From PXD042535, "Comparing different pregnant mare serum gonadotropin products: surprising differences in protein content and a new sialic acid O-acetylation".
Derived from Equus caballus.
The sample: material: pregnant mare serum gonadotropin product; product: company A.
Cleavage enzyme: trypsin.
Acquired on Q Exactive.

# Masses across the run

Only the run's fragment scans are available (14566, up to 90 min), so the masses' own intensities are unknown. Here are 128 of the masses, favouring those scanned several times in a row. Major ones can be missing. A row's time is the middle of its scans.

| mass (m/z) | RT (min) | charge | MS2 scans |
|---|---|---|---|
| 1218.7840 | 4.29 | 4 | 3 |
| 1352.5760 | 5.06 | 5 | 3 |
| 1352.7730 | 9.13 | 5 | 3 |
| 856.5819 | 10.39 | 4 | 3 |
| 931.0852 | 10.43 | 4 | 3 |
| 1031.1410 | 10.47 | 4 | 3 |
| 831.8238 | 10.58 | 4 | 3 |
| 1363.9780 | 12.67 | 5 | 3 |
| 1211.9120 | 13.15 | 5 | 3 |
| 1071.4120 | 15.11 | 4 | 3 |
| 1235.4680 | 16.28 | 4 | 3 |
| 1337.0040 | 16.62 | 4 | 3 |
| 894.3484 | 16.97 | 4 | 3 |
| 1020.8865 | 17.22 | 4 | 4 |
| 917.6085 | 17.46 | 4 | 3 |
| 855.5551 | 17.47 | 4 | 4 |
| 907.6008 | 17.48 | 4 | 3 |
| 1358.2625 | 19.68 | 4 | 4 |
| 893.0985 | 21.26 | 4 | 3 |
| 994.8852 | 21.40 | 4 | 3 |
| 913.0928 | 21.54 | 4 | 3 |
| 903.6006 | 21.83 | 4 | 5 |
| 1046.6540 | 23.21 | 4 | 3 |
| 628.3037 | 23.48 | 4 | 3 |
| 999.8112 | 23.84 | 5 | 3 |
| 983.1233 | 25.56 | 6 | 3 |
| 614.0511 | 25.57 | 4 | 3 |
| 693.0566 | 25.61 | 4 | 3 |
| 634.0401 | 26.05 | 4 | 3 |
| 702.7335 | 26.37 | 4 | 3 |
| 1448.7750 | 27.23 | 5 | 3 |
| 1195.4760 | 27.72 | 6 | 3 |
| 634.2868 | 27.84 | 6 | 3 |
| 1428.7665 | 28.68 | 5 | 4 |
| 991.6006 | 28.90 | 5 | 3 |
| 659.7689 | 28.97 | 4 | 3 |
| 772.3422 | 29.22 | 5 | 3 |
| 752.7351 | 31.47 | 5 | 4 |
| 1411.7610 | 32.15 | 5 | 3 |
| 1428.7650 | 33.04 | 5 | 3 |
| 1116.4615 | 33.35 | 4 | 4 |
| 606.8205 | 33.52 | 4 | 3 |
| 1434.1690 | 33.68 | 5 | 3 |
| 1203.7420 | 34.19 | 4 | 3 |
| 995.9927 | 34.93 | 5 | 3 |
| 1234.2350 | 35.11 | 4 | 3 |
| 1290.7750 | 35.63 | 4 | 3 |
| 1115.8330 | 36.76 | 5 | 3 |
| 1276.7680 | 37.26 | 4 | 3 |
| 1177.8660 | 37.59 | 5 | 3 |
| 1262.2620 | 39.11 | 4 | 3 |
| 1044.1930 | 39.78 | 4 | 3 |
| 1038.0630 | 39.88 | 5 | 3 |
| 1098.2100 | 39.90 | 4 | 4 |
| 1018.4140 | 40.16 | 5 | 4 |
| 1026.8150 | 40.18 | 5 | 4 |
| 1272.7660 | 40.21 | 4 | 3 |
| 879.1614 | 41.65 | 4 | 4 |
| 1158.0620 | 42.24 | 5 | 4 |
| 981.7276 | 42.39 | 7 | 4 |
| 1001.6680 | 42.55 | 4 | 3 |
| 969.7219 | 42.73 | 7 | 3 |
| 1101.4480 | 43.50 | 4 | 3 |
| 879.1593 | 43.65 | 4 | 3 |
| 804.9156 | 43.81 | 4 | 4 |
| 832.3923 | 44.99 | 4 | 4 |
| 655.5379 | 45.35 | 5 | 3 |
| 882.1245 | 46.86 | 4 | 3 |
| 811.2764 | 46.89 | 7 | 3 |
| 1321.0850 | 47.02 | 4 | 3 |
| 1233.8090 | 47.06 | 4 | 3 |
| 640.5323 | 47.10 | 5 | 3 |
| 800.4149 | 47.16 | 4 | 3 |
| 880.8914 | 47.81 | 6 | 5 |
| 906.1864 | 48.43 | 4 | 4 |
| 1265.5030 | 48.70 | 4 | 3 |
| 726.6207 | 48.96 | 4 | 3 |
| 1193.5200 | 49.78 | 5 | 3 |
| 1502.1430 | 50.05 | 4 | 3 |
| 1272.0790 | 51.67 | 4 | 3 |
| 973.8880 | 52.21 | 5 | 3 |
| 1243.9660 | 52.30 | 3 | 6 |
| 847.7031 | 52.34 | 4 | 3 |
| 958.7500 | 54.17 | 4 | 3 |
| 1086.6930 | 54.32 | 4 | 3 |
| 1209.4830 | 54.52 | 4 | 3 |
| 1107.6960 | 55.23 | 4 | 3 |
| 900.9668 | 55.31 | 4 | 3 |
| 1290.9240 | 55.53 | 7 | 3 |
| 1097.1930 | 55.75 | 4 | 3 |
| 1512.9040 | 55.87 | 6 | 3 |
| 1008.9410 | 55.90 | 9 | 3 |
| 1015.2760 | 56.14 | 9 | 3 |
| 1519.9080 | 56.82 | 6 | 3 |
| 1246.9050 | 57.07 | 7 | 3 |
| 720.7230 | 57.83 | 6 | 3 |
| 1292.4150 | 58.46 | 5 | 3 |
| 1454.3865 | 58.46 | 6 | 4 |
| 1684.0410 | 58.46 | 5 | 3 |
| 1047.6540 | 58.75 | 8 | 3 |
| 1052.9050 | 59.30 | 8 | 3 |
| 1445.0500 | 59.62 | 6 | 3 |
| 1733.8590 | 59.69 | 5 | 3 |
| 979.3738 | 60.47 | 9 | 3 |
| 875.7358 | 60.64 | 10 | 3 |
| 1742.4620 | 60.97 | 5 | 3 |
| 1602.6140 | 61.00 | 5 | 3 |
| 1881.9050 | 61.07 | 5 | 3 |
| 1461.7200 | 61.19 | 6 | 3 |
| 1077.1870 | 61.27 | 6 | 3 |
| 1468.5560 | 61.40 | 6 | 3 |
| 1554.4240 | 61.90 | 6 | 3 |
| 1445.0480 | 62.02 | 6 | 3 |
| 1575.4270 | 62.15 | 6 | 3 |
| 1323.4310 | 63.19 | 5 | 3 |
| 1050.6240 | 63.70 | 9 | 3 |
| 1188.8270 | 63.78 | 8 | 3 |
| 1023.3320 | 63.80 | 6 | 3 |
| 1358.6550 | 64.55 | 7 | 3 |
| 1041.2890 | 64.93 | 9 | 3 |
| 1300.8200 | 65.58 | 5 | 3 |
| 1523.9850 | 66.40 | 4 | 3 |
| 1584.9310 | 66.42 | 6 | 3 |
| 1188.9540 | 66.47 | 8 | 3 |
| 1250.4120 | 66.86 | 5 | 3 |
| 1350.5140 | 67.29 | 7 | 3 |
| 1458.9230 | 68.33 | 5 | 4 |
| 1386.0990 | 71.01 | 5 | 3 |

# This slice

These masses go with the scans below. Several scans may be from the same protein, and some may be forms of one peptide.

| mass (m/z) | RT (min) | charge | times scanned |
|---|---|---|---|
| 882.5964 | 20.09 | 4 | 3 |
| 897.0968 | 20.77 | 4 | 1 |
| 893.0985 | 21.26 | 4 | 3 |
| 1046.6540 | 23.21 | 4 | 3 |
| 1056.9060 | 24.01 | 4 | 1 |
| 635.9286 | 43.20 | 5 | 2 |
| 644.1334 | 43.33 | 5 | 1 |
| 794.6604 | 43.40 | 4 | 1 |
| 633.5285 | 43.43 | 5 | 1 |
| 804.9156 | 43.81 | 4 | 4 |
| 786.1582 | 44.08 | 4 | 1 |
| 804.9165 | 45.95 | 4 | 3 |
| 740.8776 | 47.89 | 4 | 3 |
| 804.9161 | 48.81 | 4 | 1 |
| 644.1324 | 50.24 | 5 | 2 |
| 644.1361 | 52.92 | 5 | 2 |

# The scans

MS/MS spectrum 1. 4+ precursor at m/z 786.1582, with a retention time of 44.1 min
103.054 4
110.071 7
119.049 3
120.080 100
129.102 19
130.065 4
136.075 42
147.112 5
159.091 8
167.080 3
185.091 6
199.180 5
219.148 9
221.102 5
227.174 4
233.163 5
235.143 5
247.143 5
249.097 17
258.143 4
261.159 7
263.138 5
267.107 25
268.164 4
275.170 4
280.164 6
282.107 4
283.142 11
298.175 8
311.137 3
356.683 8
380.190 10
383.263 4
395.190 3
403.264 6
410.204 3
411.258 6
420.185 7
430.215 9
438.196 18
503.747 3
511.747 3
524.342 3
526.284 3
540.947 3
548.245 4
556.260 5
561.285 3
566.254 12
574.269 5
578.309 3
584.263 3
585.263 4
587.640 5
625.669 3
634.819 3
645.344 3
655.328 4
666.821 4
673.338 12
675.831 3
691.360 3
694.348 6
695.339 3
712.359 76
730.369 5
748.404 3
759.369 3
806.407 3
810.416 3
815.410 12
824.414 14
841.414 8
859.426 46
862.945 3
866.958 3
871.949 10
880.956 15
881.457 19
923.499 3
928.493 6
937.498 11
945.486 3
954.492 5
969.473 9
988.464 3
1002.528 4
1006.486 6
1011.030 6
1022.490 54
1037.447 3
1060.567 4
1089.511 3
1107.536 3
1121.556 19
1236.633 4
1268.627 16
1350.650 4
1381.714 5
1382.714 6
Fragment matches:
110.071,immonium H
120.080,immonium F
129.102,y1-H2O
136.075,immonium Y
147.112,y1
159.091,immonium W
167.080,internal-PS-H2O
185.091,internal-PS
199.180,internal-II-CO
219.148,internal-FV-CO
227.174,internal-II
233.163,internal-LF-CO
235.143,internal-VY-CO
247.143,internal-FV
249.097,b2-H2O
258.143,y2-NH3
261.159,internal-LF
263.138,internal-VY
267.107,b2
275.170,y2
280.164,internal-PSI-H2O
283.142,internal-YF-CO
298.175,internal-PSI
311.137,internal-YF
356.683,y6^2
380.190,b3
403.264,y3
410.204,internal-FVY
411.258,internal-PSII
430.215,b7^2
438.196,internal-PD[-18.0106]DK
503.747,b8^2
511.747,y8^2
524.342,internal-PSIIL
556.260,b5-H2O
561.285,y9^2
566.254,internal-PD[-18.0106]DKQ
574.269,b5
587.640,b15^3
634.819,y10^2
645.344,a6
655.328,b6-H2O
666.821,b11-H2O^2
673.338,b6
675.831,b11^2
691.360,y11^2
694.348,y6-H2O
695.339,y6-NH3
712.359,y6
815.410,b14-H2O^2
824.414,b14^2
841.414,b7-H2O
859.426,b7
871.949,b15-H2O^2
880.956,b15^2
881.457,b15^2 isotope
928.493,b16-H2O^2
937.498,b16^2
945.486,y16-NH3^2
1002.528,b17-NH3^2
1006.486,b8
1011.030,b17^2
1022.490,y8
1060.567,b18^2
1089.511,b9-H2O
1107.536,b9
1121.556,y9
1268.627,y10
1350.650,b11
1381.714,y11
1382.714,y11 isotope
Proposed sequence: EHIGHVWFTKDPSIILFVYFPD[-18.0106]DKQK, possible / EHIGHVWFTKDPSIILFVYFPDD[-18.0106]KQK, possible
Localization is not certain.
Source protein: Lipocalin/cytosolic fatty-acid binding domain-containing protein (LOC100050100, A0A9L0RPN5)

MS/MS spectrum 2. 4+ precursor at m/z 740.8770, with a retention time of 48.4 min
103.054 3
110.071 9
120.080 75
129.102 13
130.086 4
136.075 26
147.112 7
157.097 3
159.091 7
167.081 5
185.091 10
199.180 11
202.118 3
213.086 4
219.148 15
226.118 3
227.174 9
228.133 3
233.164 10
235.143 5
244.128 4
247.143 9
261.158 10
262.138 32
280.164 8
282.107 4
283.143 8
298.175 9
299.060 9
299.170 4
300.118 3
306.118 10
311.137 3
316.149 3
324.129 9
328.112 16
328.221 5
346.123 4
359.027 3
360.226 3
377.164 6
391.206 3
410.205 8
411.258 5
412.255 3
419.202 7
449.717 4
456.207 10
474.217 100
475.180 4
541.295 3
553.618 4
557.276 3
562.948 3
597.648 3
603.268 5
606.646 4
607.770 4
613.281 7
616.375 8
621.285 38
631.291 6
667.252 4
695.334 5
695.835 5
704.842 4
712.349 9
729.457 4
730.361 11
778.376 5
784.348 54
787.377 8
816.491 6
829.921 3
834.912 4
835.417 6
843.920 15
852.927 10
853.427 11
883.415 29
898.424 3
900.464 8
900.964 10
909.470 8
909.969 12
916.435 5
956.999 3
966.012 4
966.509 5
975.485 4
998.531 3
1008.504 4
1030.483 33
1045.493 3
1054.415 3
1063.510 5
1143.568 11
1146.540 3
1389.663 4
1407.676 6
Fragment matches:
110.071,immonium H
120.080,immonium F
129.102,y1-H2O
130.086,y1-NH3
136.075,immonium Y
147.112,y1
157.097,internal-PS-CO
159.091,immonium W
167.081,internal-PS-H2O
185.091,internal-PS
199.180,internal-II-CO
213.086,internal-DP
219.148,internal-FV-CO
227.174,internal-II
233.164,internal-LF-CO
244.128,b6^3
247.143,internal-FV
261.158,internal-LF
262.138,y2
280.164,internal-PSI-H2O
282.107,internal-DPS-H2O
283.143,internal-YF-CO
298.175,internal-PSI
300.118,internal-DPS
306.118,b2-H2O
311.137,internal-YF
316.149,b5^2
324.129,b2
328.112,internal-PDD
360.226,internal-LFV
377.164,y3
410.205,internal-FVY
411.258,internal-PSII
419.202,b3-H2O
449.717,b7-H2O^2
456.207,y4-H2O
474.217,y4
475.180,internal-FPDD
557.276,internal-FVYF
606.646,b15^3
613.281,b5-H2O
621.285,y5
631.291,b5
695.334,b11-H2O^2
695.835,b11-H2O^2 isotope
712.349,b6-H2O
730.361,b6
784.348,y6
787.377,b13-H2O^2
843.920,b14-H2O^2
852.927,b14^2
853.427,b14^2 isotope
883.415,y7
898.424,b7-H2O
900.464,b22^3
909.470,b15^2
909.969,b15^2 isotope
916.435,b7
956.999,b16-H2O^2
966.012,b16^2
966.509,b16^2 isotope
1030.483,y8
1045.493,b8-H2O
1063.510,b8
1143.568,y9
1146.540,b9-H2O
1389.663,b11-H2O
1407.676,b11
Proposed sequence: EH[+57.0215]IGHVWFTKDPSIILFVYFPDDK, possible / E[+57.0215]HIGHVWFTKDPSIILFVYFPDDK, unlikely / [+57.0215]-EHIGHVWFTKDPSIILFVYFPDDK, unlikely
Localization is not certain.
Source protein: Lipocalin/cytosolic fatty-acid binding domain-containing protein (LOC100050100, A0A9L0RPN5), if the peptide is right

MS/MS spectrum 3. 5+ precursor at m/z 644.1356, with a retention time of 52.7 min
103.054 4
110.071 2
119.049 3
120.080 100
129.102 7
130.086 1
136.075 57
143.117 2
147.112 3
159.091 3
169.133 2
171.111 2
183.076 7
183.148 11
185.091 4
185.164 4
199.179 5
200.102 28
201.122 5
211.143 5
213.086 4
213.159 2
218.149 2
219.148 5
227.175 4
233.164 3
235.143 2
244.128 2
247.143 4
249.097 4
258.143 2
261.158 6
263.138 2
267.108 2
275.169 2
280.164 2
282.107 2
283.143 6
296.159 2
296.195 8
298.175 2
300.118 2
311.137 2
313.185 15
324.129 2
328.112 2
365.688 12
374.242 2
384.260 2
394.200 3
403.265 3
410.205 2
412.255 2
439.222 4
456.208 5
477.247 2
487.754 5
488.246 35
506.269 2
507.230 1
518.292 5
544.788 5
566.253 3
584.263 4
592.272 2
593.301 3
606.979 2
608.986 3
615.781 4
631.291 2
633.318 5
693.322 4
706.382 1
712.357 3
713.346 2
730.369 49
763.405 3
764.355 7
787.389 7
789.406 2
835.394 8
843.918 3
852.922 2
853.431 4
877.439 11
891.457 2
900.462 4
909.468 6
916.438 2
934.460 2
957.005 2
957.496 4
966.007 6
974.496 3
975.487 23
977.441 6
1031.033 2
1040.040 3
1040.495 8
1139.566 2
Fragment matches:
110.071,immonium H
120.080,immonium F
129.102,y1-H2O
130.086,y1-NH3
136.075,immonium Y
143.117,internal-IG-CO
147.112,y1
159.091,immonium W
171.111,internal-IG
185.091,internal-PS
199.179,internal-II-CO
201.122,internal-SI
213.086,internal-DP
219.148,internal-FV-CO
227.175,internal-II
233.164,internal-LF-CO
235.143,internal-VY-CO
244.128,b6^3
247.143,internal-FV
249.097,b2-H2O
258.143,y2-NH3
261.158,internal-LF
263.138,internal-VY
267.108,b2
275.169,y2
280.164,internal-PSI-H2O
282.107,internal-DPS-H2O
283.143,internal-YF-CO
298.175,internal-PSI
300.118,internal-DPS
311.137,internal-YF
328.112,internal-PDD
365.688,b6^2
374.242,internal-ILF
403.265,y3
410.205,internal-FVY
439.222,y7^2
456.208,internal-PDDK
518.292,y4
584.263,internal-PDDKQ
631.291,b5
633.318,y5
712.357,b6-H2O
713.346,y6-NH3
843.918,b14-H2O^2
852.922,b14^2
877.439,y7
900.462,b22^3
909.468,b15^2
916.438,b7
957.005,b16-H2O^2
957.496,b16-NH3^2
966.007,b16^2
1031.033,b17-NH3^2
1040.495,y8
1139.566,y9
Proposed sequence: EHIGH[+57.0215]VWFTKDPSIILFVYFPDDKQK, possible / EH[+57.0215]IGHVWFTKDPSIILFVYFPDDKQK, unlikely
Localization is not certain.
Source protein: Lipocalin/cytosolic fatty-acid binding domain-containing protein (LOC100050100, A0A9L0RPN5), if the peptide is right

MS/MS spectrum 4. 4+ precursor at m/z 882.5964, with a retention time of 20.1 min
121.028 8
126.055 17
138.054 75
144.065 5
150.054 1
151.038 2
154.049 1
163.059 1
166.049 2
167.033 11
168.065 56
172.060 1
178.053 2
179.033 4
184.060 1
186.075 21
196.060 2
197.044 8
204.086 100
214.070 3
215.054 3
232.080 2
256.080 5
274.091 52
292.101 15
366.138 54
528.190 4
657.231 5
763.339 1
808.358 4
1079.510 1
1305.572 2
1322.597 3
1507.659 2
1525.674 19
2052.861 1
Fragment matches: no assignments
Proposed sequence: unassigned

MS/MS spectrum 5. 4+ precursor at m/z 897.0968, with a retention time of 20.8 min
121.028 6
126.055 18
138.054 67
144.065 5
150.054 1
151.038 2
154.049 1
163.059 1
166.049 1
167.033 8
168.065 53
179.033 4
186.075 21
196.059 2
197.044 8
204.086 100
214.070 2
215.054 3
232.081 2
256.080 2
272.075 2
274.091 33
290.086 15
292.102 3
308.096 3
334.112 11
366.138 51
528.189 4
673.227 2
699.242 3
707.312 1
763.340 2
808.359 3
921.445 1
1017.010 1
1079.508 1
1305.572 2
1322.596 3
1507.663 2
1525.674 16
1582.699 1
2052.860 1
Fragment matches:
138.054,HexNAc fragment oxonium
144.065,HexNAc fragment oxonium
168.065,HexNAc-2H2O oxonium
186.075,HexNAc-H2O oxonium
204.086,HexNAc oxonium
274.091,NeuAc-H2O oxonium
290.086,NeuGc-H2O oxonium
292.102,NeuAc oxonium
308.096,NeuGc oxonium
366.138,HexHexNAc oxonium
528.189,Hex2HexNAc oxonium
707.312,y6
763.340,Y1^2
808.359,y7
921.445,y8
1079.508,y10
1322.596,Y0
1525.674,Y1
2052.860,Y4
Proposed sequence: ENGTITTNEMGR, glycosylated (about 2262 Da of glycan, composition uncertain), taking the precursor as the M+1 isotope peak, probable
Source protein: Lipocalin/cytosolic fatty-acid binding domain-containing protein (LOC100050100, A0A9L0RPN5)

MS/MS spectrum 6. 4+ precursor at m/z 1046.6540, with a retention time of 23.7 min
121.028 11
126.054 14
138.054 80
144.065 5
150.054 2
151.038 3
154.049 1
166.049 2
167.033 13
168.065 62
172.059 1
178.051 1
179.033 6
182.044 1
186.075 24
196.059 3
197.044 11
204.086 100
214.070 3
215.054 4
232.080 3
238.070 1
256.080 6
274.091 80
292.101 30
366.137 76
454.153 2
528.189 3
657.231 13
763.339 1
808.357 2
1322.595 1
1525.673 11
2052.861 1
Fragment matches: no assignments
Proposed sequence: unassigned

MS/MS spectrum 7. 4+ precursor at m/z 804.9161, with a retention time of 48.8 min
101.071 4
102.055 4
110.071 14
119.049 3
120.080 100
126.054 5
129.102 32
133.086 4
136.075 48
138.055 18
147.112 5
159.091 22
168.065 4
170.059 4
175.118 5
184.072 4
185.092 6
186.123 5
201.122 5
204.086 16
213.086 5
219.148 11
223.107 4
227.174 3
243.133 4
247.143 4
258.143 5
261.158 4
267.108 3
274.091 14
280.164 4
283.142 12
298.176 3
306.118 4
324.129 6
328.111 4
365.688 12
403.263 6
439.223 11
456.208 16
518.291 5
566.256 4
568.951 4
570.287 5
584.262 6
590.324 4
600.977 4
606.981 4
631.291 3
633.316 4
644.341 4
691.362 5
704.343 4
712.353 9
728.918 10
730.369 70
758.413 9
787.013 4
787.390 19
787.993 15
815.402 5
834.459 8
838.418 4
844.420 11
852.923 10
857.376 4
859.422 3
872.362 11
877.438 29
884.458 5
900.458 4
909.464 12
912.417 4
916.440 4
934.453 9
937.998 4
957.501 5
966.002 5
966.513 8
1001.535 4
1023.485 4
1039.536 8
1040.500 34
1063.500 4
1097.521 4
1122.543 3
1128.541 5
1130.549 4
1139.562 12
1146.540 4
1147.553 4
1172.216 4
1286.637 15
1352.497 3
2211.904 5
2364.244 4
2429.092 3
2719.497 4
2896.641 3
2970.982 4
Fragment matches:
101.071,immonium Q
102.055,a1
110.071,immonium H
120.080,immonium F
129.102,y1-H2O
136.075,immonium Y
147.112,y1
159.091,immonium W
185.092,internal-PS
201.122,internal-SI
213.086,internal-DP
219.148,internal-FV-CO
227.174,internal-II
247.143,internal-FV
258.143,y2-NH3
261.158,internal-LF
280.164,internal-PSI-H2O
298.176,internal-PSI
306.118,b2-H2O
324.129,b2
328.111,internal-PDD
365.688,b6^2
403.263,y3
439.223,y7^2
456.208,internal-PDDK
518.291,y4
568.951,b14^3
570.287,y9^2
584.262,internal-PDDKQ
631.291,b5
633.316,y5
644.341,b16^3
691.362,y11-H2O^2
704.343,b11^2
712.353,b6-H2O
852.923,b14^2
859.422,y7-H2O
877.438,y7
900.458,b22^3
909.464,b15^2
916.440,b7
957.501,b16-NH3^2
966.002,b16^2
1039.536,b17^2
1040.500,y8
1063.500,b8
1122.543,y9-NH3
1139.562,y9
1146.540,b9-H2O
1147.553,b9-H2O isotope
1286.637,y10
Proposed sequence: EH[+57.0215]IGHVWFTKDPSIILFVYFPDDKQK, possible / E[+57.0215]HIGHVWFTKDPSIILFVYFPDDKQK, unlikely / [+57.0215]-EHIGHVWFTKDPSIILFVYFPDDKQK, unlikely
Localization is not certain.
Source protein: Lipocalin/cytosolic fatty-acid binding domain-containing protein (LOC100050100, A0A9L0RPN5), if the peptide is right

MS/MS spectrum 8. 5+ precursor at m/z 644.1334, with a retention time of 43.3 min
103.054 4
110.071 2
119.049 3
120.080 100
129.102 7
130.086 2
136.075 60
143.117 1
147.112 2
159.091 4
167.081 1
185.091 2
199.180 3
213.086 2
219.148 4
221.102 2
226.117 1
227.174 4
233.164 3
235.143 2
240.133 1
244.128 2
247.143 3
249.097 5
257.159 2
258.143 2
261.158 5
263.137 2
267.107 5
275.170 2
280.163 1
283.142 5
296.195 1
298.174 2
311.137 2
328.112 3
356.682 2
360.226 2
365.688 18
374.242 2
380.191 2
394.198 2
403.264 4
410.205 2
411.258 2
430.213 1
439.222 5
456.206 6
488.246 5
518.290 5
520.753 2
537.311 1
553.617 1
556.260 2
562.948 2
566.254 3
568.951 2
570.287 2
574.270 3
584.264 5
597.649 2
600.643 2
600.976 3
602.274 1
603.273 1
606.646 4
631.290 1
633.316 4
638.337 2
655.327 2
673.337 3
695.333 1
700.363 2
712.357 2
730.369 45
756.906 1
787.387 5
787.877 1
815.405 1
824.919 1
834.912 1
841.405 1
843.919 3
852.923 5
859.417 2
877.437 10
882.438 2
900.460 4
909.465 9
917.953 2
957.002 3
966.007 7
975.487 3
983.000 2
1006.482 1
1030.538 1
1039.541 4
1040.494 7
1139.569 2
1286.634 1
Fragment matches:
110.071,immonium H
120.080,immonium F
129.102,y1-H2O
130.086,y1-NH3
136.075,immonium Y
147.112,y1
159.091,immonium W
167.081,internal-PS-H2O
185.091,internal-PS
199.180,internal-II-CO
213.086,internal-DP
219.148,internal-FV-CO
227.174,internal-II
233.164,internal-LF-CO
235.143,internal-VY-CO
244.128,y6^3
247.143,internal-FV
249.097,b2-H2O
257.159,y2-H2O
258.143,y2-NH3
261.158,internal-LF
263.137,internal-VY
267.107,b2
275.170,y2
280.163,internal-PSI-H2O
283.142,internal-YF-CO
298.174,internal-PSI
311.137,internal-YF
328.112,internal-PDD
356.682,y6-H2O^2
360.226,internal-LFV
365.688,y6^2
374.242,internal-ILF
380.191,b3
403.264,y3
410.205,internal-FVY
411.258,internal-PSII
430.213,b7^2
439.222,y7^2
456.206,internal-PDDK
518.290,y4
520.753,y8^2
556.260,b5-H2O
568.951,b14^3
570.287,y9^2
574.270,b5
584.264,internal-PDDKQ
606.646,b15^3
633.316,y5
655.327,b6-H2O
673.337,b6
695.333,b11-H2O^2
700.363,y11^2
712.357,y6-H2O
730.369,y6
756.906,y12^2
841.405,b7-H2O
843.919,b14-H2O^2
852.923,b14^2
859.417,b7
877.437,y7
900.460,b22^3
909.465,b15^2
957.002,b16-H2O^2
966.007,b16^2
1006.482,b8
1030.538,b17-H2O^2
1039.541,b17^2
1040.494,y8
1139.569,y9
1286.634,y10
Proposed sequence: EHIGHVWFTK[+57.0215]DPSIILFVYFPDDKQK, possible / EHIGHVWFTKD[+57.0215]PSIILFVYFPDDKQK, unlikely
Localization is not certain.
Source protein: Lipocalin/cytosolic fatty-acid binding domain-containing protein (LOC100050100, A0A9L0RPN5), if the peptide is right

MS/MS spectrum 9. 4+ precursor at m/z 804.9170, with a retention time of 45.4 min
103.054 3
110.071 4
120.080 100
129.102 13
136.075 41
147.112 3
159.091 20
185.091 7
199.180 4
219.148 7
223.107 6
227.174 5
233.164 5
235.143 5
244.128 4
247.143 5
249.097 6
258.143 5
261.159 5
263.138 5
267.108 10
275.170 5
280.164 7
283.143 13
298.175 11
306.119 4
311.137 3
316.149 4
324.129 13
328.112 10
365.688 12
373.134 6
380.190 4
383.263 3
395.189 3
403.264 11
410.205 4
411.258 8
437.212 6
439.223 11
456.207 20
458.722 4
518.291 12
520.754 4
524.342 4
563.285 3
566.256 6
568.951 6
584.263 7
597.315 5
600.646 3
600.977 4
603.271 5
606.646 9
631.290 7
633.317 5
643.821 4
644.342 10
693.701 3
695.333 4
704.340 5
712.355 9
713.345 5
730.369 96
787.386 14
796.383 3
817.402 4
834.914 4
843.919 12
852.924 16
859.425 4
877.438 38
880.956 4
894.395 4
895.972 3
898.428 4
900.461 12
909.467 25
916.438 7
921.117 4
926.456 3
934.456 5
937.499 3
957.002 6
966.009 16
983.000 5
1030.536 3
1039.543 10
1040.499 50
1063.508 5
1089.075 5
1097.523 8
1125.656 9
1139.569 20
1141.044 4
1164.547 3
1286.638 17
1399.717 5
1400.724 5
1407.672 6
Fragment matches:
110.071,immonium H
120.080,immonium F
129.102,y1-H2O
136.075,immonium Y
147.112,y1
159.091,immonium W
185.091,internal-PS
199.180,internal-II-CO
219.148,internal-FV-CO
227.174,internal-II
233.164,internal-LF-CO
235.143,internal-VY-CO
244.128,b6^3
247.143,internal-FV
258.143,y2-NH3
261.159,internal-LF
263.138,internal-VY
275.170,y2
280.164,internal-PSI-H2O
283.143,internal-YF-CO
298.175,internal-PSI
306.119,b2-H2O
311.137,internal-YF
316.149,b5^2
324.129,b2
328.112,internal-PDD
365.688,b6^2
403.264,y3
410.205,internal-FVY
411.258,internal-PSII
437.212,b3
439.223,y7^2
456.207,internal-PDDK
458.722,b7^2
518.291,y4
520.754,y8^2
524.342,internal-PSIIL
568.951,b14^3
584.263,internal-PDDKQ
606.646,b15^3
631.290,b5
633.317,y5
643.821,y10^2
644.342,b16^3
695.333,b11-H2O^2
704.340,b11^2
712.355,b6-H2O
713.345,y6-NH3
796.383,b13^2
843.919,b14-H2O^2
852.924,b14^2
859.425,y7-H2O
877.438,y7
898.428,b7-H2O
900.461,b22^3
909.467,b15^2
916.438,b7
957.002,b16-H2O^2
966.009,b16^2
1030.536,b17-H2O^2
1039.543,b17^2
1040.499,y8
1063.508,b8
1089.075,b18^2
1139.569,y9
1164.547,b9
1286.638,y10
1399.717,y11
1400.724,y11 isotope
1407.672,b11
Proposed sequence: EH[+57.0215]IGHVWFTKDPSIILFVYFPDDKQK, possible / EHIGH[+57.0215]VWFTKDPSIILFVYFPDDKQK, unlikely / [+57.0215]-EHIGHVWFTKDPSIILFVYFPDDKQK, unlikely / E[+57.0215]HIGHVWFTKDPSIILFVYFPDDKQK, unlikely
Localization is not certain.
Source protein: Lipocalin/cytosolic fatty-acid binding domain-containing protein (LOC100050100, A0A9L0RPN5)

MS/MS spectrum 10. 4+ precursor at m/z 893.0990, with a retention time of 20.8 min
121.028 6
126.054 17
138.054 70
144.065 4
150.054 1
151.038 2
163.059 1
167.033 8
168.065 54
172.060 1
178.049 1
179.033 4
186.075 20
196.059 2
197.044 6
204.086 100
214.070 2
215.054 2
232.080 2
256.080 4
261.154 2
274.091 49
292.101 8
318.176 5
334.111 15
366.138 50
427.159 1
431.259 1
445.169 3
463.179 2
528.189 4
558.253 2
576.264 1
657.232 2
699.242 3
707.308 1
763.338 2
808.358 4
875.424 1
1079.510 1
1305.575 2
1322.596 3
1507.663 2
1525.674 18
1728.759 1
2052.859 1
Fragment matches:
138.054,HexNAc fragment oxonium
144.065,HexNAc fragment oxonium
168.065,HexNAc-2H2O oxonium
186.075,HexNAc-H2O oxonium
204.086,HexNAc oxonium
274.091,NeuAc-H2O oxonium
292.101,NeuAc oxonium
366.138,HexHexNAc oxonium
528.189,Hex2HexNAc oxonium
657.232,HexHexNAcNeuAc oxonium
707.308,y6
763.338,Y1^2
808.358,y7
1079.510,y10
1322.596,Y0
1525.674,Y1
1728.759,Y2
2052.859,Y4
Proposed sequence: ENGTITTNEMGR plus an N-glycan near 2246 Da; its composition is open, taking the precursor as the M+1 isotope peak, probable
Source protein: Lipocalin/cytosolic fatty-acid binding domain-containing protein (LOC100050100, A0A9L0RPN5)

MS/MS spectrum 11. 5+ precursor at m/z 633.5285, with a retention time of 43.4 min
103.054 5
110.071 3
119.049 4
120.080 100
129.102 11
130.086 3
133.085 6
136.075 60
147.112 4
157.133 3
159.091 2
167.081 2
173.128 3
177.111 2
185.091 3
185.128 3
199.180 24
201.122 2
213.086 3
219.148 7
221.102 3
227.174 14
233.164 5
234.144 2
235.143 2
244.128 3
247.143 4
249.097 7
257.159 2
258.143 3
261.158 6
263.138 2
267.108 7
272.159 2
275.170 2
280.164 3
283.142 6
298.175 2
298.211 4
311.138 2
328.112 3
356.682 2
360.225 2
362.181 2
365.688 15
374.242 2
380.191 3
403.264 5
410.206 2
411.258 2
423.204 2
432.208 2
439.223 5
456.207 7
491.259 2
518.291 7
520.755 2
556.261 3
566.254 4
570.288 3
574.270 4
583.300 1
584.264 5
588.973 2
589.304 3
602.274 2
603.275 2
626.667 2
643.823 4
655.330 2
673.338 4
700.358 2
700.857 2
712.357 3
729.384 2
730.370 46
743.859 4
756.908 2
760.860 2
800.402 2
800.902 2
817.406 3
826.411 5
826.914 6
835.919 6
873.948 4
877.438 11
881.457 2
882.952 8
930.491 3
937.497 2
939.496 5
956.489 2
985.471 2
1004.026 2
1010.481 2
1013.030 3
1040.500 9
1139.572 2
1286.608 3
Fragment matches:
110.071,immonium H
120.080,immonium F
129.102,y1-H2O
130.086,y1-NH3
136.075,immonium Y
147.112,y1
159.091,immonium W
167.081,internal-PS-H2O
173.128,internal-SI-CO
185.091,internal-PS
199.180,internal-II-CO
201.122,internal-SI
213.086,internal-DP
219.148,internal-FV-CO
227.174,internal-II
233.164,internal-LF-CO
235.143,internal-VY-CO
244.128,y6^3
247.143,internal-FV
249.097,b2-H2O
257.159,y2-H2O
258.143,y2-NH3
261.158,internal-LF
263.138,internal-VY
267.108,b2
275.170,y2
280.164,internal-PSI-H2O
283.142,internal-YF-CO
298.175,internal-PSI
311.138,internal-YF
328.112,internal-PDD
356.682,y6-H2O^2
360.225,internal-LFV
362.181,b3-H2O
365.688,y6^2
374.242,internal-ILF
380.191,b3
403.264,y3
410.206,internal-FVY
411.258,internal-PSII
423.204,b7-H2O^2
432.208,b7^2
439.223,y7^2
456.207,internal-PDDK
518.291,y4
520.755,y8^2
570.288,y9^2
574.270,b5
584.264,internal-PDDKQ
588.973,b15^3
589.304,b15^3 isotope
626.667,b16^3
643.823,y10^2
655.330,b6-H2O
673.338,b6
700.358,y11^2
700.857,y11^2 isotope
712.357,y6-H2O
730.370,y6
756.908,y12^2
760.860,b13-H2O^2
817.406,b14-H2O^2
826.411,b14^2
826.914,b14^2 isotope
873.948,b15-H2O^2
877.438,y7
882.952,b15^2
930.491,b16-H2O^2
939.496,b16^2
1004.026,b17-H2O^2
1010.481,b8
1013.030,b17^2
1040.500,y8
1139.572,y9
Proposed sequence: EHIGHVW[+3.9949]FTKDPSIILFVYFPDDKQK, probable
Source protein: Lipocalin/cytosolic fatty-acid binding domain-containing protein (LOC100050100, A0A9L0RPN5)

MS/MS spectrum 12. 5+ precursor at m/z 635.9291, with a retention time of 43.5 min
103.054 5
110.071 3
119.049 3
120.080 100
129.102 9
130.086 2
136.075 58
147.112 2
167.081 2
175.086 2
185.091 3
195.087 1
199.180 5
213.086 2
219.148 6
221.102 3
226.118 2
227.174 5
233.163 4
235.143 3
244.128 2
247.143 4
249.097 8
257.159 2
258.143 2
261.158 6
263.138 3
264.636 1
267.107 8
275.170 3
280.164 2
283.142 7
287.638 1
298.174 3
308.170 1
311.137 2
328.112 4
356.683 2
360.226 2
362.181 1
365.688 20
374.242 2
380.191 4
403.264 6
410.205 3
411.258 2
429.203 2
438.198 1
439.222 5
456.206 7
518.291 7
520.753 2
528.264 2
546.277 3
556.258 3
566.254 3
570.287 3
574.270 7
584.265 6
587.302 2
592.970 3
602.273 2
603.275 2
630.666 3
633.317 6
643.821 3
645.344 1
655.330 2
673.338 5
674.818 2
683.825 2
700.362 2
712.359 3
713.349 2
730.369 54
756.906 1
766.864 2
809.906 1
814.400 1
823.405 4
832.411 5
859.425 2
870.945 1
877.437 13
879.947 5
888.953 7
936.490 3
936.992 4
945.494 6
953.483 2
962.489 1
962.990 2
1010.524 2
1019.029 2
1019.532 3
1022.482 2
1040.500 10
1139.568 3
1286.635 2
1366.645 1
Relative to scan 11, the neutral mass is about 12.00 Da heavier. Shared peaks include scan 11's y7^2, y8, y8^2, y9, y9^2, y10^2, y11^2 and y12^2. Shifted by that mass, divided by the ion's charge: scan 11's b8 to 1022.482, b14^2 to 832.411, b15^2 to 888.953, b15^3 to 592.970, b16^2 to 945.494.
Fragment matches:
110.071,immonium H
120.080,immonium F
129.102,y1-H2O
130.086,y1-NH3
136.075,immonium Y
147.112,y1
167.081,internal-PS-H2O
185.091,internal-PS
195.087,internal-GH
199.180,internal-II-CO
213.086,internal-DP
219.148,internal-FV-CO
227.174,internal-II
233.163,internal-LF-CO
235.143,internal-VY-CO
244.128,y6^3
247.143,internal-FV
249.097,b2-H2O
257.159,y2-H2O
258.143,y2-NH3
261.158,internal-LF
263.138,internal-VY
267.107,b2
275.170,y2
280.164,internal-PSI-H2O
283.142,internal-YF-CO
287.638,b5^2
298.174,internal-PSI
308.170,internal-HIG
311.137,internal-YF
328.112,internal-PDD
356.683,y6-H2O^2
360.226,internal-LFV
362.181,b3-H2O
365.688,y6^2
374.242,internal-ILF
380.191,b3
403.264,y3
410.205,internal-FVY
411.258,internal-PSII
429.203,b7-H2O^2
439.222,y7^2
456.206,internal-PDDK
518.291,y4
520.753,y8^2
546.277,a5
556.258,b5-H2O
570.287,y9^2
574.270,b5
584.265,internal-PDDKQ
592.970,b15^3
630.666,b16^3
633.317,y5
643.821,y10^2
645.344,a6
655.330,b6-H2O
673.338,b6
674.818,b11-H2O^2
683.825,b11^2
700.362,y11^2
712.359,y6-H2O
713.349,y6-NH3
730.369,y6
756.906,y12^2
766.864,b13-H2O^2
823.405,b14-H2O^2
832.411,b14^2
859.425,y7-H2O
877.437,y7
879.947,b15-H2O^2
888.953,b15^2
936.490,b16-H2O^2
936.992,b16-H2O^2 isotope
945.494,b16^2
1019.029,b17^2
1019.532,b17^2 isotope
1022.482,b8
1040.500,y8
1139.568,y9
1286.635,y10
1366.645,b11
Proposed sequence: EHIGHVW[+15.9949]FTKDPSIILFVYFPDDKQK, likely
Source protein: Lipocalin/cytosolic fatty-acid binding domain-containing protein (LOC100050100, A0A9L0RPN5), if the peptide is right

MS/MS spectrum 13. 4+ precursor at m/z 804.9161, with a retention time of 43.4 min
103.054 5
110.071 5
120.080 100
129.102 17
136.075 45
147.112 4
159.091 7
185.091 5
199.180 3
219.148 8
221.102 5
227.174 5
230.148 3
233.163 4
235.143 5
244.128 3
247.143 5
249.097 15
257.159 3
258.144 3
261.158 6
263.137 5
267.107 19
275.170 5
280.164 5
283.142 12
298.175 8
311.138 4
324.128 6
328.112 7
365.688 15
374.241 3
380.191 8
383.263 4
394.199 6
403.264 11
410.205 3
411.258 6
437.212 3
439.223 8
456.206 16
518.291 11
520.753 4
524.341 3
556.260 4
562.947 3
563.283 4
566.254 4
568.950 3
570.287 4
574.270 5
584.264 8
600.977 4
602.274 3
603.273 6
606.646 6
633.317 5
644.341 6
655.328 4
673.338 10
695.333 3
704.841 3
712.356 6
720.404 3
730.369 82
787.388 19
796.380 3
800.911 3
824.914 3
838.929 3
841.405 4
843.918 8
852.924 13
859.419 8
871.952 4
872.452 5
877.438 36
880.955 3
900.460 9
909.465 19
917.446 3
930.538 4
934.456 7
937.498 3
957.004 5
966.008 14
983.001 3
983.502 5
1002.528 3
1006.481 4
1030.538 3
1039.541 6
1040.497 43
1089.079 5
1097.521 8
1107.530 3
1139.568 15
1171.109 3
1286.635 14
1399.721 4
Fragment matches:
110.071,immonium H
120.080,immonium F
129.102,y1-H2O
136.075,immonium Y
147.112,y1
159.091,immonium W
185.091,internal-PS
199.180,internal-II-CO
219.148,internal-FV-CO
227.174,internal-II
233.163,internal-LF-CO
235.143,internal-VY-CO
244.128,y6^3
247.143,internal-FV
249.097,b2-H2O
257.159,y2-H2O
258.144,y2-NH3
261.158,internal-LF
263.137,internal-VY
267.107,b2
275.170,y2
280.164,internal-PSI-H2O
283.142,internal-YF-CO
298.175,internal-PSI
311.138,internal-YF
328.112,internal-PDD
365.688,y6^2
374.241,internal-ILF
380.191,b3
403.264,y3
410.205,internal-FVY
411.258,internal-PSII
437.212,b4
439.223,y7^2
456.206,internal-PDDK
518.291,y4
520.753,y8^2
524.341,internal-PSIIL
556.260,b5-H2O
568.950,b14^3
570.287,y9^2
574.270,b5
584.264,internal-PDDKQ
606.646,b15^3
633.317,y5
644.341,b16^3
655.328,b6-H2O
673.338,b6
695.333,b11-H2O^2
712.356,y6-H2O
730.369,y6
796.380,b13^2
841.405,b7-H2O
843.918,b14-H2O^2
852.924,b14^2
859.419,b7
877.438,y7
900.460,b22^3
909.465,b15^2
957.004,b16-H2O^2
966.008,b16^2
1006.481,b8
1030.538,b17-H2O^2
1039.541,b17^2
1040.497,y8
1089.079,b18^2
1107.530,b9
1139.568,y9
1171.109,y19-NH3^2
1286.635,y10
1399.721,y11
Proposed sequence: EHIGHVWFTK[+57.0215]DPSIILFVYFPDDKQK, possible / EHIGHVWFTKD[+57.0215]PSIILFVYFPDDKQK, unlikely
Localization is not certain.
Source protein: Lipocalin/cytosolic fatty-acid binding domain-containing protein (LOC100050100, A0A9L0RPN5), if the peptide is right

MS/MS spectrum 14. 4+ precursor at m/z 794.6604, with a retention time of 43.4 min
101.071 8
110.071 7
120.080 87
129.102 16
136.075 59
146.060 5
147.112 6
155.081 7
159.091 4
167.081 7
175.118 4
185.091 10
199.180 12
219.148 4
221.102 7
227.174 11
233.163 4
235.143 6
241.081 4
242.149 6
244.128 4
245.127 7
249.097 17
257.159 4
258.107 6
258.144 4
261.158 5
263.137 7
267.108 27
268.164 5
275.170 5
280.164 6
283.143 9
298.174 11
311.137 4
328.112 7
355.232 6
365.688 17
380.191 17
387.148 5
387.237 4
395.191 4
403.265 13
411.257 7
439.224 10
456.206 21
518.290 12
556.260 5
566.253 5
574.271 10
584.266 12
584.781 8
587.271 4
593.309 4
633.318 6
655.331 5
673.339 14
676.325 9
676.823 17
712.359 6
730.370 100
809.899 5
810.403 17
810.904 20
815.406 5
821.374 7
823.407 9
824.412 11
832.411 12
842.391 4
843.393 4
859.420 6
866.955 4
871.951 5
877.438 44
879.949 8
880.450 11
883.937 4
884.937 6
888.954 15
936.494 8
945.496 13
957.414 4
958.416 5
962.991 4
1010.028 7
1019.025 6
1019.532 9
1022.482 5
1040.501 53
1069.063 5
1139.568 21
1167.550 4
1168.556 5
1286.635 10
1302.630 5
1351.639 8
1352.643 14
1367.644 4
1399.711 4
Fragment matches:
101.071,immonium Q
110.071,immonium H
120.080,immonium F
129.102,y1-H2O
136.075,immonium Y
147.112,y1
159.091,immonium W
199.180,internal-II-CO
227.174,internal-II
233.163,internal-LF-CO
235.143,internal-VY-CO
244.128,y6^3
245.127,internal-FP
249.097,b2-H2O
257.159,y2-H2O
258.144,y2-NH3
261.158,internal-LF
263.137,internal-VY
267.108,b2
275.170,y2
283.143,internal-YF-CO
311.137,internal-YF
328.112,internal-PDD
365.688,y6^2
380.191,b3
403.265,y3
439.224,y7^2
456.206,internal-PDDK
518.290,y4
556.260,b5-H2O
574.271,b5
584.266,internal-PDDKQ
633.318,y5
655.331,b6-H2O
673.339,b6
712.359,y6-H2O
730.370,y6
823.407,b14-H2O^2
832.411,b14^2
859.420,b7
877.438,y7
879.949,b15-H2O^2
880.450,b15-H2O^2 isotope
888.954,b15^2
936.494,b16-H2O^2
945.496,b16^2
1010.028,b17-H2O^2
1019.025,b17^2
1019.532,b17^2 isotope
1022.482,y8-H2O
1040.501,y8
1139.568,y9
1286.635,y10
1399.711,y11
Proposed sequence: EHIGHVWFTKDP[+15.9949]SIILFVYFPDDKQK, possible / EHIGHVW[+15.9949]FTKDPSIILFVYFPDDKQK, unlikely
Localization is not certain.
Source protein: Lipocalin/cytosolic fatty-acid binding domain-containing protein (LOC100050100, A0A9L0RPN5), if the peptide is right

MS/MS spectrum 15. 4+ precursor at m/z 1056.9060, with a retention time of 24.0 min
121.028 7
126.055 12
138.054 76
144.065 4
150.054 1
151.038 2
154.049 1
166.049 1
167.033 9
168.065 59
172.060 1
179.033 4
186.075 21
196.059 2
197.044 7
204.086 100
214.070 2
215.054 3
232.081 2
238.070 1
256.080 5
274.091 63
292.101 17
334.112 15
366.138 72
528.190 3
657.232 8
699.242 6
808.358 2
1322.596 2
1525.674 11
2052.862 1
Fragment matches: no assignments
Proposed sequence: unidentified

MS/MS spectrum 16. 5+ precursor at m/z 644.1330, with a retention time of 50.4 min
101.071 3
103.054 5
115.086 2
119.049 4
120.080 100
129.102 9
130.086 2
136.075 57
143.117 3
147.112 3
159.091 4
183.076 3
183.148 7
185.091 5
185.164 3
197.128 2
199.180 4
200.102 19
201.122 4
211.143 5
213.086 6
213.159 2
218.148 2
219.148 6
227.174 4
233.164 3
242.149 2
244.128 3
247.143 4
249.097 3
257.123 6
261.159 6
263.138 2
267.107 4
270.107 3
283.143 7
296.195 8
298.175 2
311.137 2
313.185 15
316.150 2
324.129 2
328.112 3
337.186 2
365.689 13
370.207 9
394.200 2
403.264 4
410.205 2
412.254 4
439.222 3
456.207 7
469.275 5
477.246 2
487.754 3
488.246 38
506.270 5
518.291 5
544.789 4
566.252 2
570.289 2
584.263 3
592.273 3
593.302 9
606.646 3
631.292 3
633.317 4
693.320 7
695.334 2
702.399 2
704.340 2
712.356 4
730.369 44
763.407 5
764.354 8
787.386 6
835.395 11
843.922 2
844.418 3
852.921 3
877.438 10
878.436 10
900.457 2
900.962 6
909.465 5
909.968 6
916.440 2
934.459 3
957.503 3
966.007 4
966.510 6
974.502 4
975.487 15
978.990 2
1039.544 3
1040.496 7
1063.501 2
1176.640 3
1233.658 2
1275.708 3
Relative to scan 11, this peptide measures about 53.02 Da heavier. Recurring here: that scan's b2, y1, y3, y4, y7, y7^2, y8 and y9^2. Moved by the same mass, divided by the ion's charge: scan 11's b8 to 1063.501, b14^2 to 852.921, b15^2 to 909.465, b15^3 to 606.646, b16^2 to 966.007.
Fragment matches:
101.071,immonium Q
120.080,immonium F
129.102,y1-H2O
130.086,y1-NH3
136.075,immonium Y
147.112,y1
159.091,immonium W
185.091,internal-PS
199.180,internal-II-CO
201.122,internal-SI
213.086,internal-DP
219.148,internal-FV-CO
227.174,internal-II
233.164,internal-LF-CO
244.128,b6^3
247.143,internal-FV
249.097,b2-H2O
261.159,internal-LF
263.138,internal-VY
267.107,b2
283.143,internal-YF-CO
298.175,internal-PSI
311.137,internal-YF
316.150,b5^2
328.112,internal-PDD
403.264,y3
410.205,internal-FVY
439.222,y7^2
456.207,internal-PDDK
518.291,y4
570.289,y9^2
584.263,internal-PDDKQ
606.646,b15^3
631.292,b5
633.317,y5
695.334,b11-H2O^2
704.340,b11^2
712.356,b6-H2O
843.922,b14-H2O^2
844.418,b14-NH3^2
852.921,b14^2
877.438,y7
878.436,y7 isotope
900.457,b22^3
909.465,b15^2
909.968,b15^2 isotope
916.440,b7
957.503,b16-NH3^2
966.007,b16^2
966.510,b16^2 isotope
1039.544,b17^2
1040.496,y8
1063.501,b8
Proposed sequence: EHIGH[+57.0215]VWFTKDPSIILFVYFPDDKQK, possible / EH[+57.0215]IGHVWFTKDPSIILFVYFPDDKQK, unlikely
Localization is not certain.
Source protein: Lipocalin/cytosolic fatty-acid binding domain-containing protein (LOC100050100, A0A9L0RPN5), if the peptide is right

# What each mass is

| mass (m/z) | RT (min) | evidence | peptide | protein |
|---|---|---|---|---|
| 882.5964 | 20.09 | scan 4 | unknown | - |
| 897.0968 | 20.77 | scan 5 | ENGTITTNEMGR with an N-glycan of about 2262 Da, composition not settled, taking the precursor as the M+1 isotope peak | Lipocalin/cytosolic fatty-acid binding domain-containing protein (A0A9L0RPN5) |
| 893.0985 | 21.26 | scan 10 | ENGTITTNEMGR carrying about 2246 Da of N-glycan of unsettled composition, taking the precursor as the M+1 isotope peak | Lipocalin/cytosolic fatty-acid binding domain-containing protein (A0A9L0RPN5) |
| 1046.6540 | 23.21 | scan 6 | unknown | - |
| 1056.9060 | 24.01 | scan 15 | unknown | - |
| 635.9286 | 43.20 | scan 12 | EHIGHVW[+15.9949]FTKDPSIILFVYFPDDKQK (uncertain) | Lipocalin/cytosolic fatty-acid binding domain-containing protein (A0A9L0RPN5), if the peptide is right |
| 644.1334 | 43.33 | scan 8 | EHIGHVWFTK[+57.0215]DPSIILFVYFPDDKQK (only a guess) | Lipocalin/cytosolic fatty-acid binding domain-containing protein (A0A9L0RPN5), if the peptide is right |
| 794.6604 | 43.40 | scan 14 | EHIGHVWFTKDP[+15.9949]SIILFVYFPDDKQK (only a guess) | Lipocalin/cytosolic fatty-acid binding domain-containing protein (A0A9L0RPN5), if the peptide is right |
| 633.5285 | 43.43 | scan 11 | EHIGHVW[+3.9949]FTKDPSIILFVYFPDDKQK | Lipocalin/cytosolic fatty-acid binding domain-containing protein (A0A9L0RPN5) |
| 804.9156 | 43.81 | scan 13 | EHIGHVWFTK[+57.0215]DPSIILFVYFPDDKQK (only a guess) | Lipocalin/cytosolic fatty-acid binding domain-containing protein (A0A9L0RPN5), if the peptide is right |
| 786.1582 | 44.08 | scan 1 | EHIGHVWFTKDPSIILFVYFPD[-18.0106]DKQK (site uncertain) | Lipocalin/cytosolic fatty-acid binding domain-containing protein (A0A9L0RPN5) |
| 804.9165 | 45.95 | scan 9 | EH[+57.0215]IGHVWFTKDPSIILFVYFPDDKQK (site uncertain) | Lipocalin/cytosolic fatty-acid binding domain-containing protein (A0A9L0RPN5) |
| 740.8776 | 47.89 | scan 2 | EH[+57.0215]IGHVWFTKDPSIILFVYFPDDK (uncertain) | Lipocalin/cytosolic fatty-acid binding domain-containing protein (A0A9L0RPN5), if the peptide is right |
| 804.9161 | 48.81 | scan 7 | EH[+57.0215]IGHVWFTKDPSIILFVYFPDDKQK (uncertain) | Lipocalin/cytosolic fatty-acid binding domain-containing protein (A0A9L0RPN5), if the peptide is right |
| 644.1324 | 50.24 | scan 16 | EHIGH[+57.0215]VWFTKDPSIILFVYFPDDKQK (uncertain) | Lipocalin/cytosolic fatty-acid binding domain-containing protein (A0A9L0RPN5), if the peptide is right |
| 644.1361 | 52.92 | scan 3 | EHIGH[+57.0215]VWFTKDPSIILFVYFPDDKQK (uncertain) | Lipocalin/cytosolic fatty-acid binding domain-containing protein (A0A9L0RPN5), if the peptide is right |

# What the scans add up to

- Scans 1, 5, 9, 10 and 11: 2 peptides of Lipocalin/cytosolic fatty-acid binding domain-containing protein (LOC100050100, A0A9L0RPN5). These scans cover residues 102-139 of its 201 residues. Scans 2, 3, 7, 8, 12, 13, 14 and 16 may belong here too.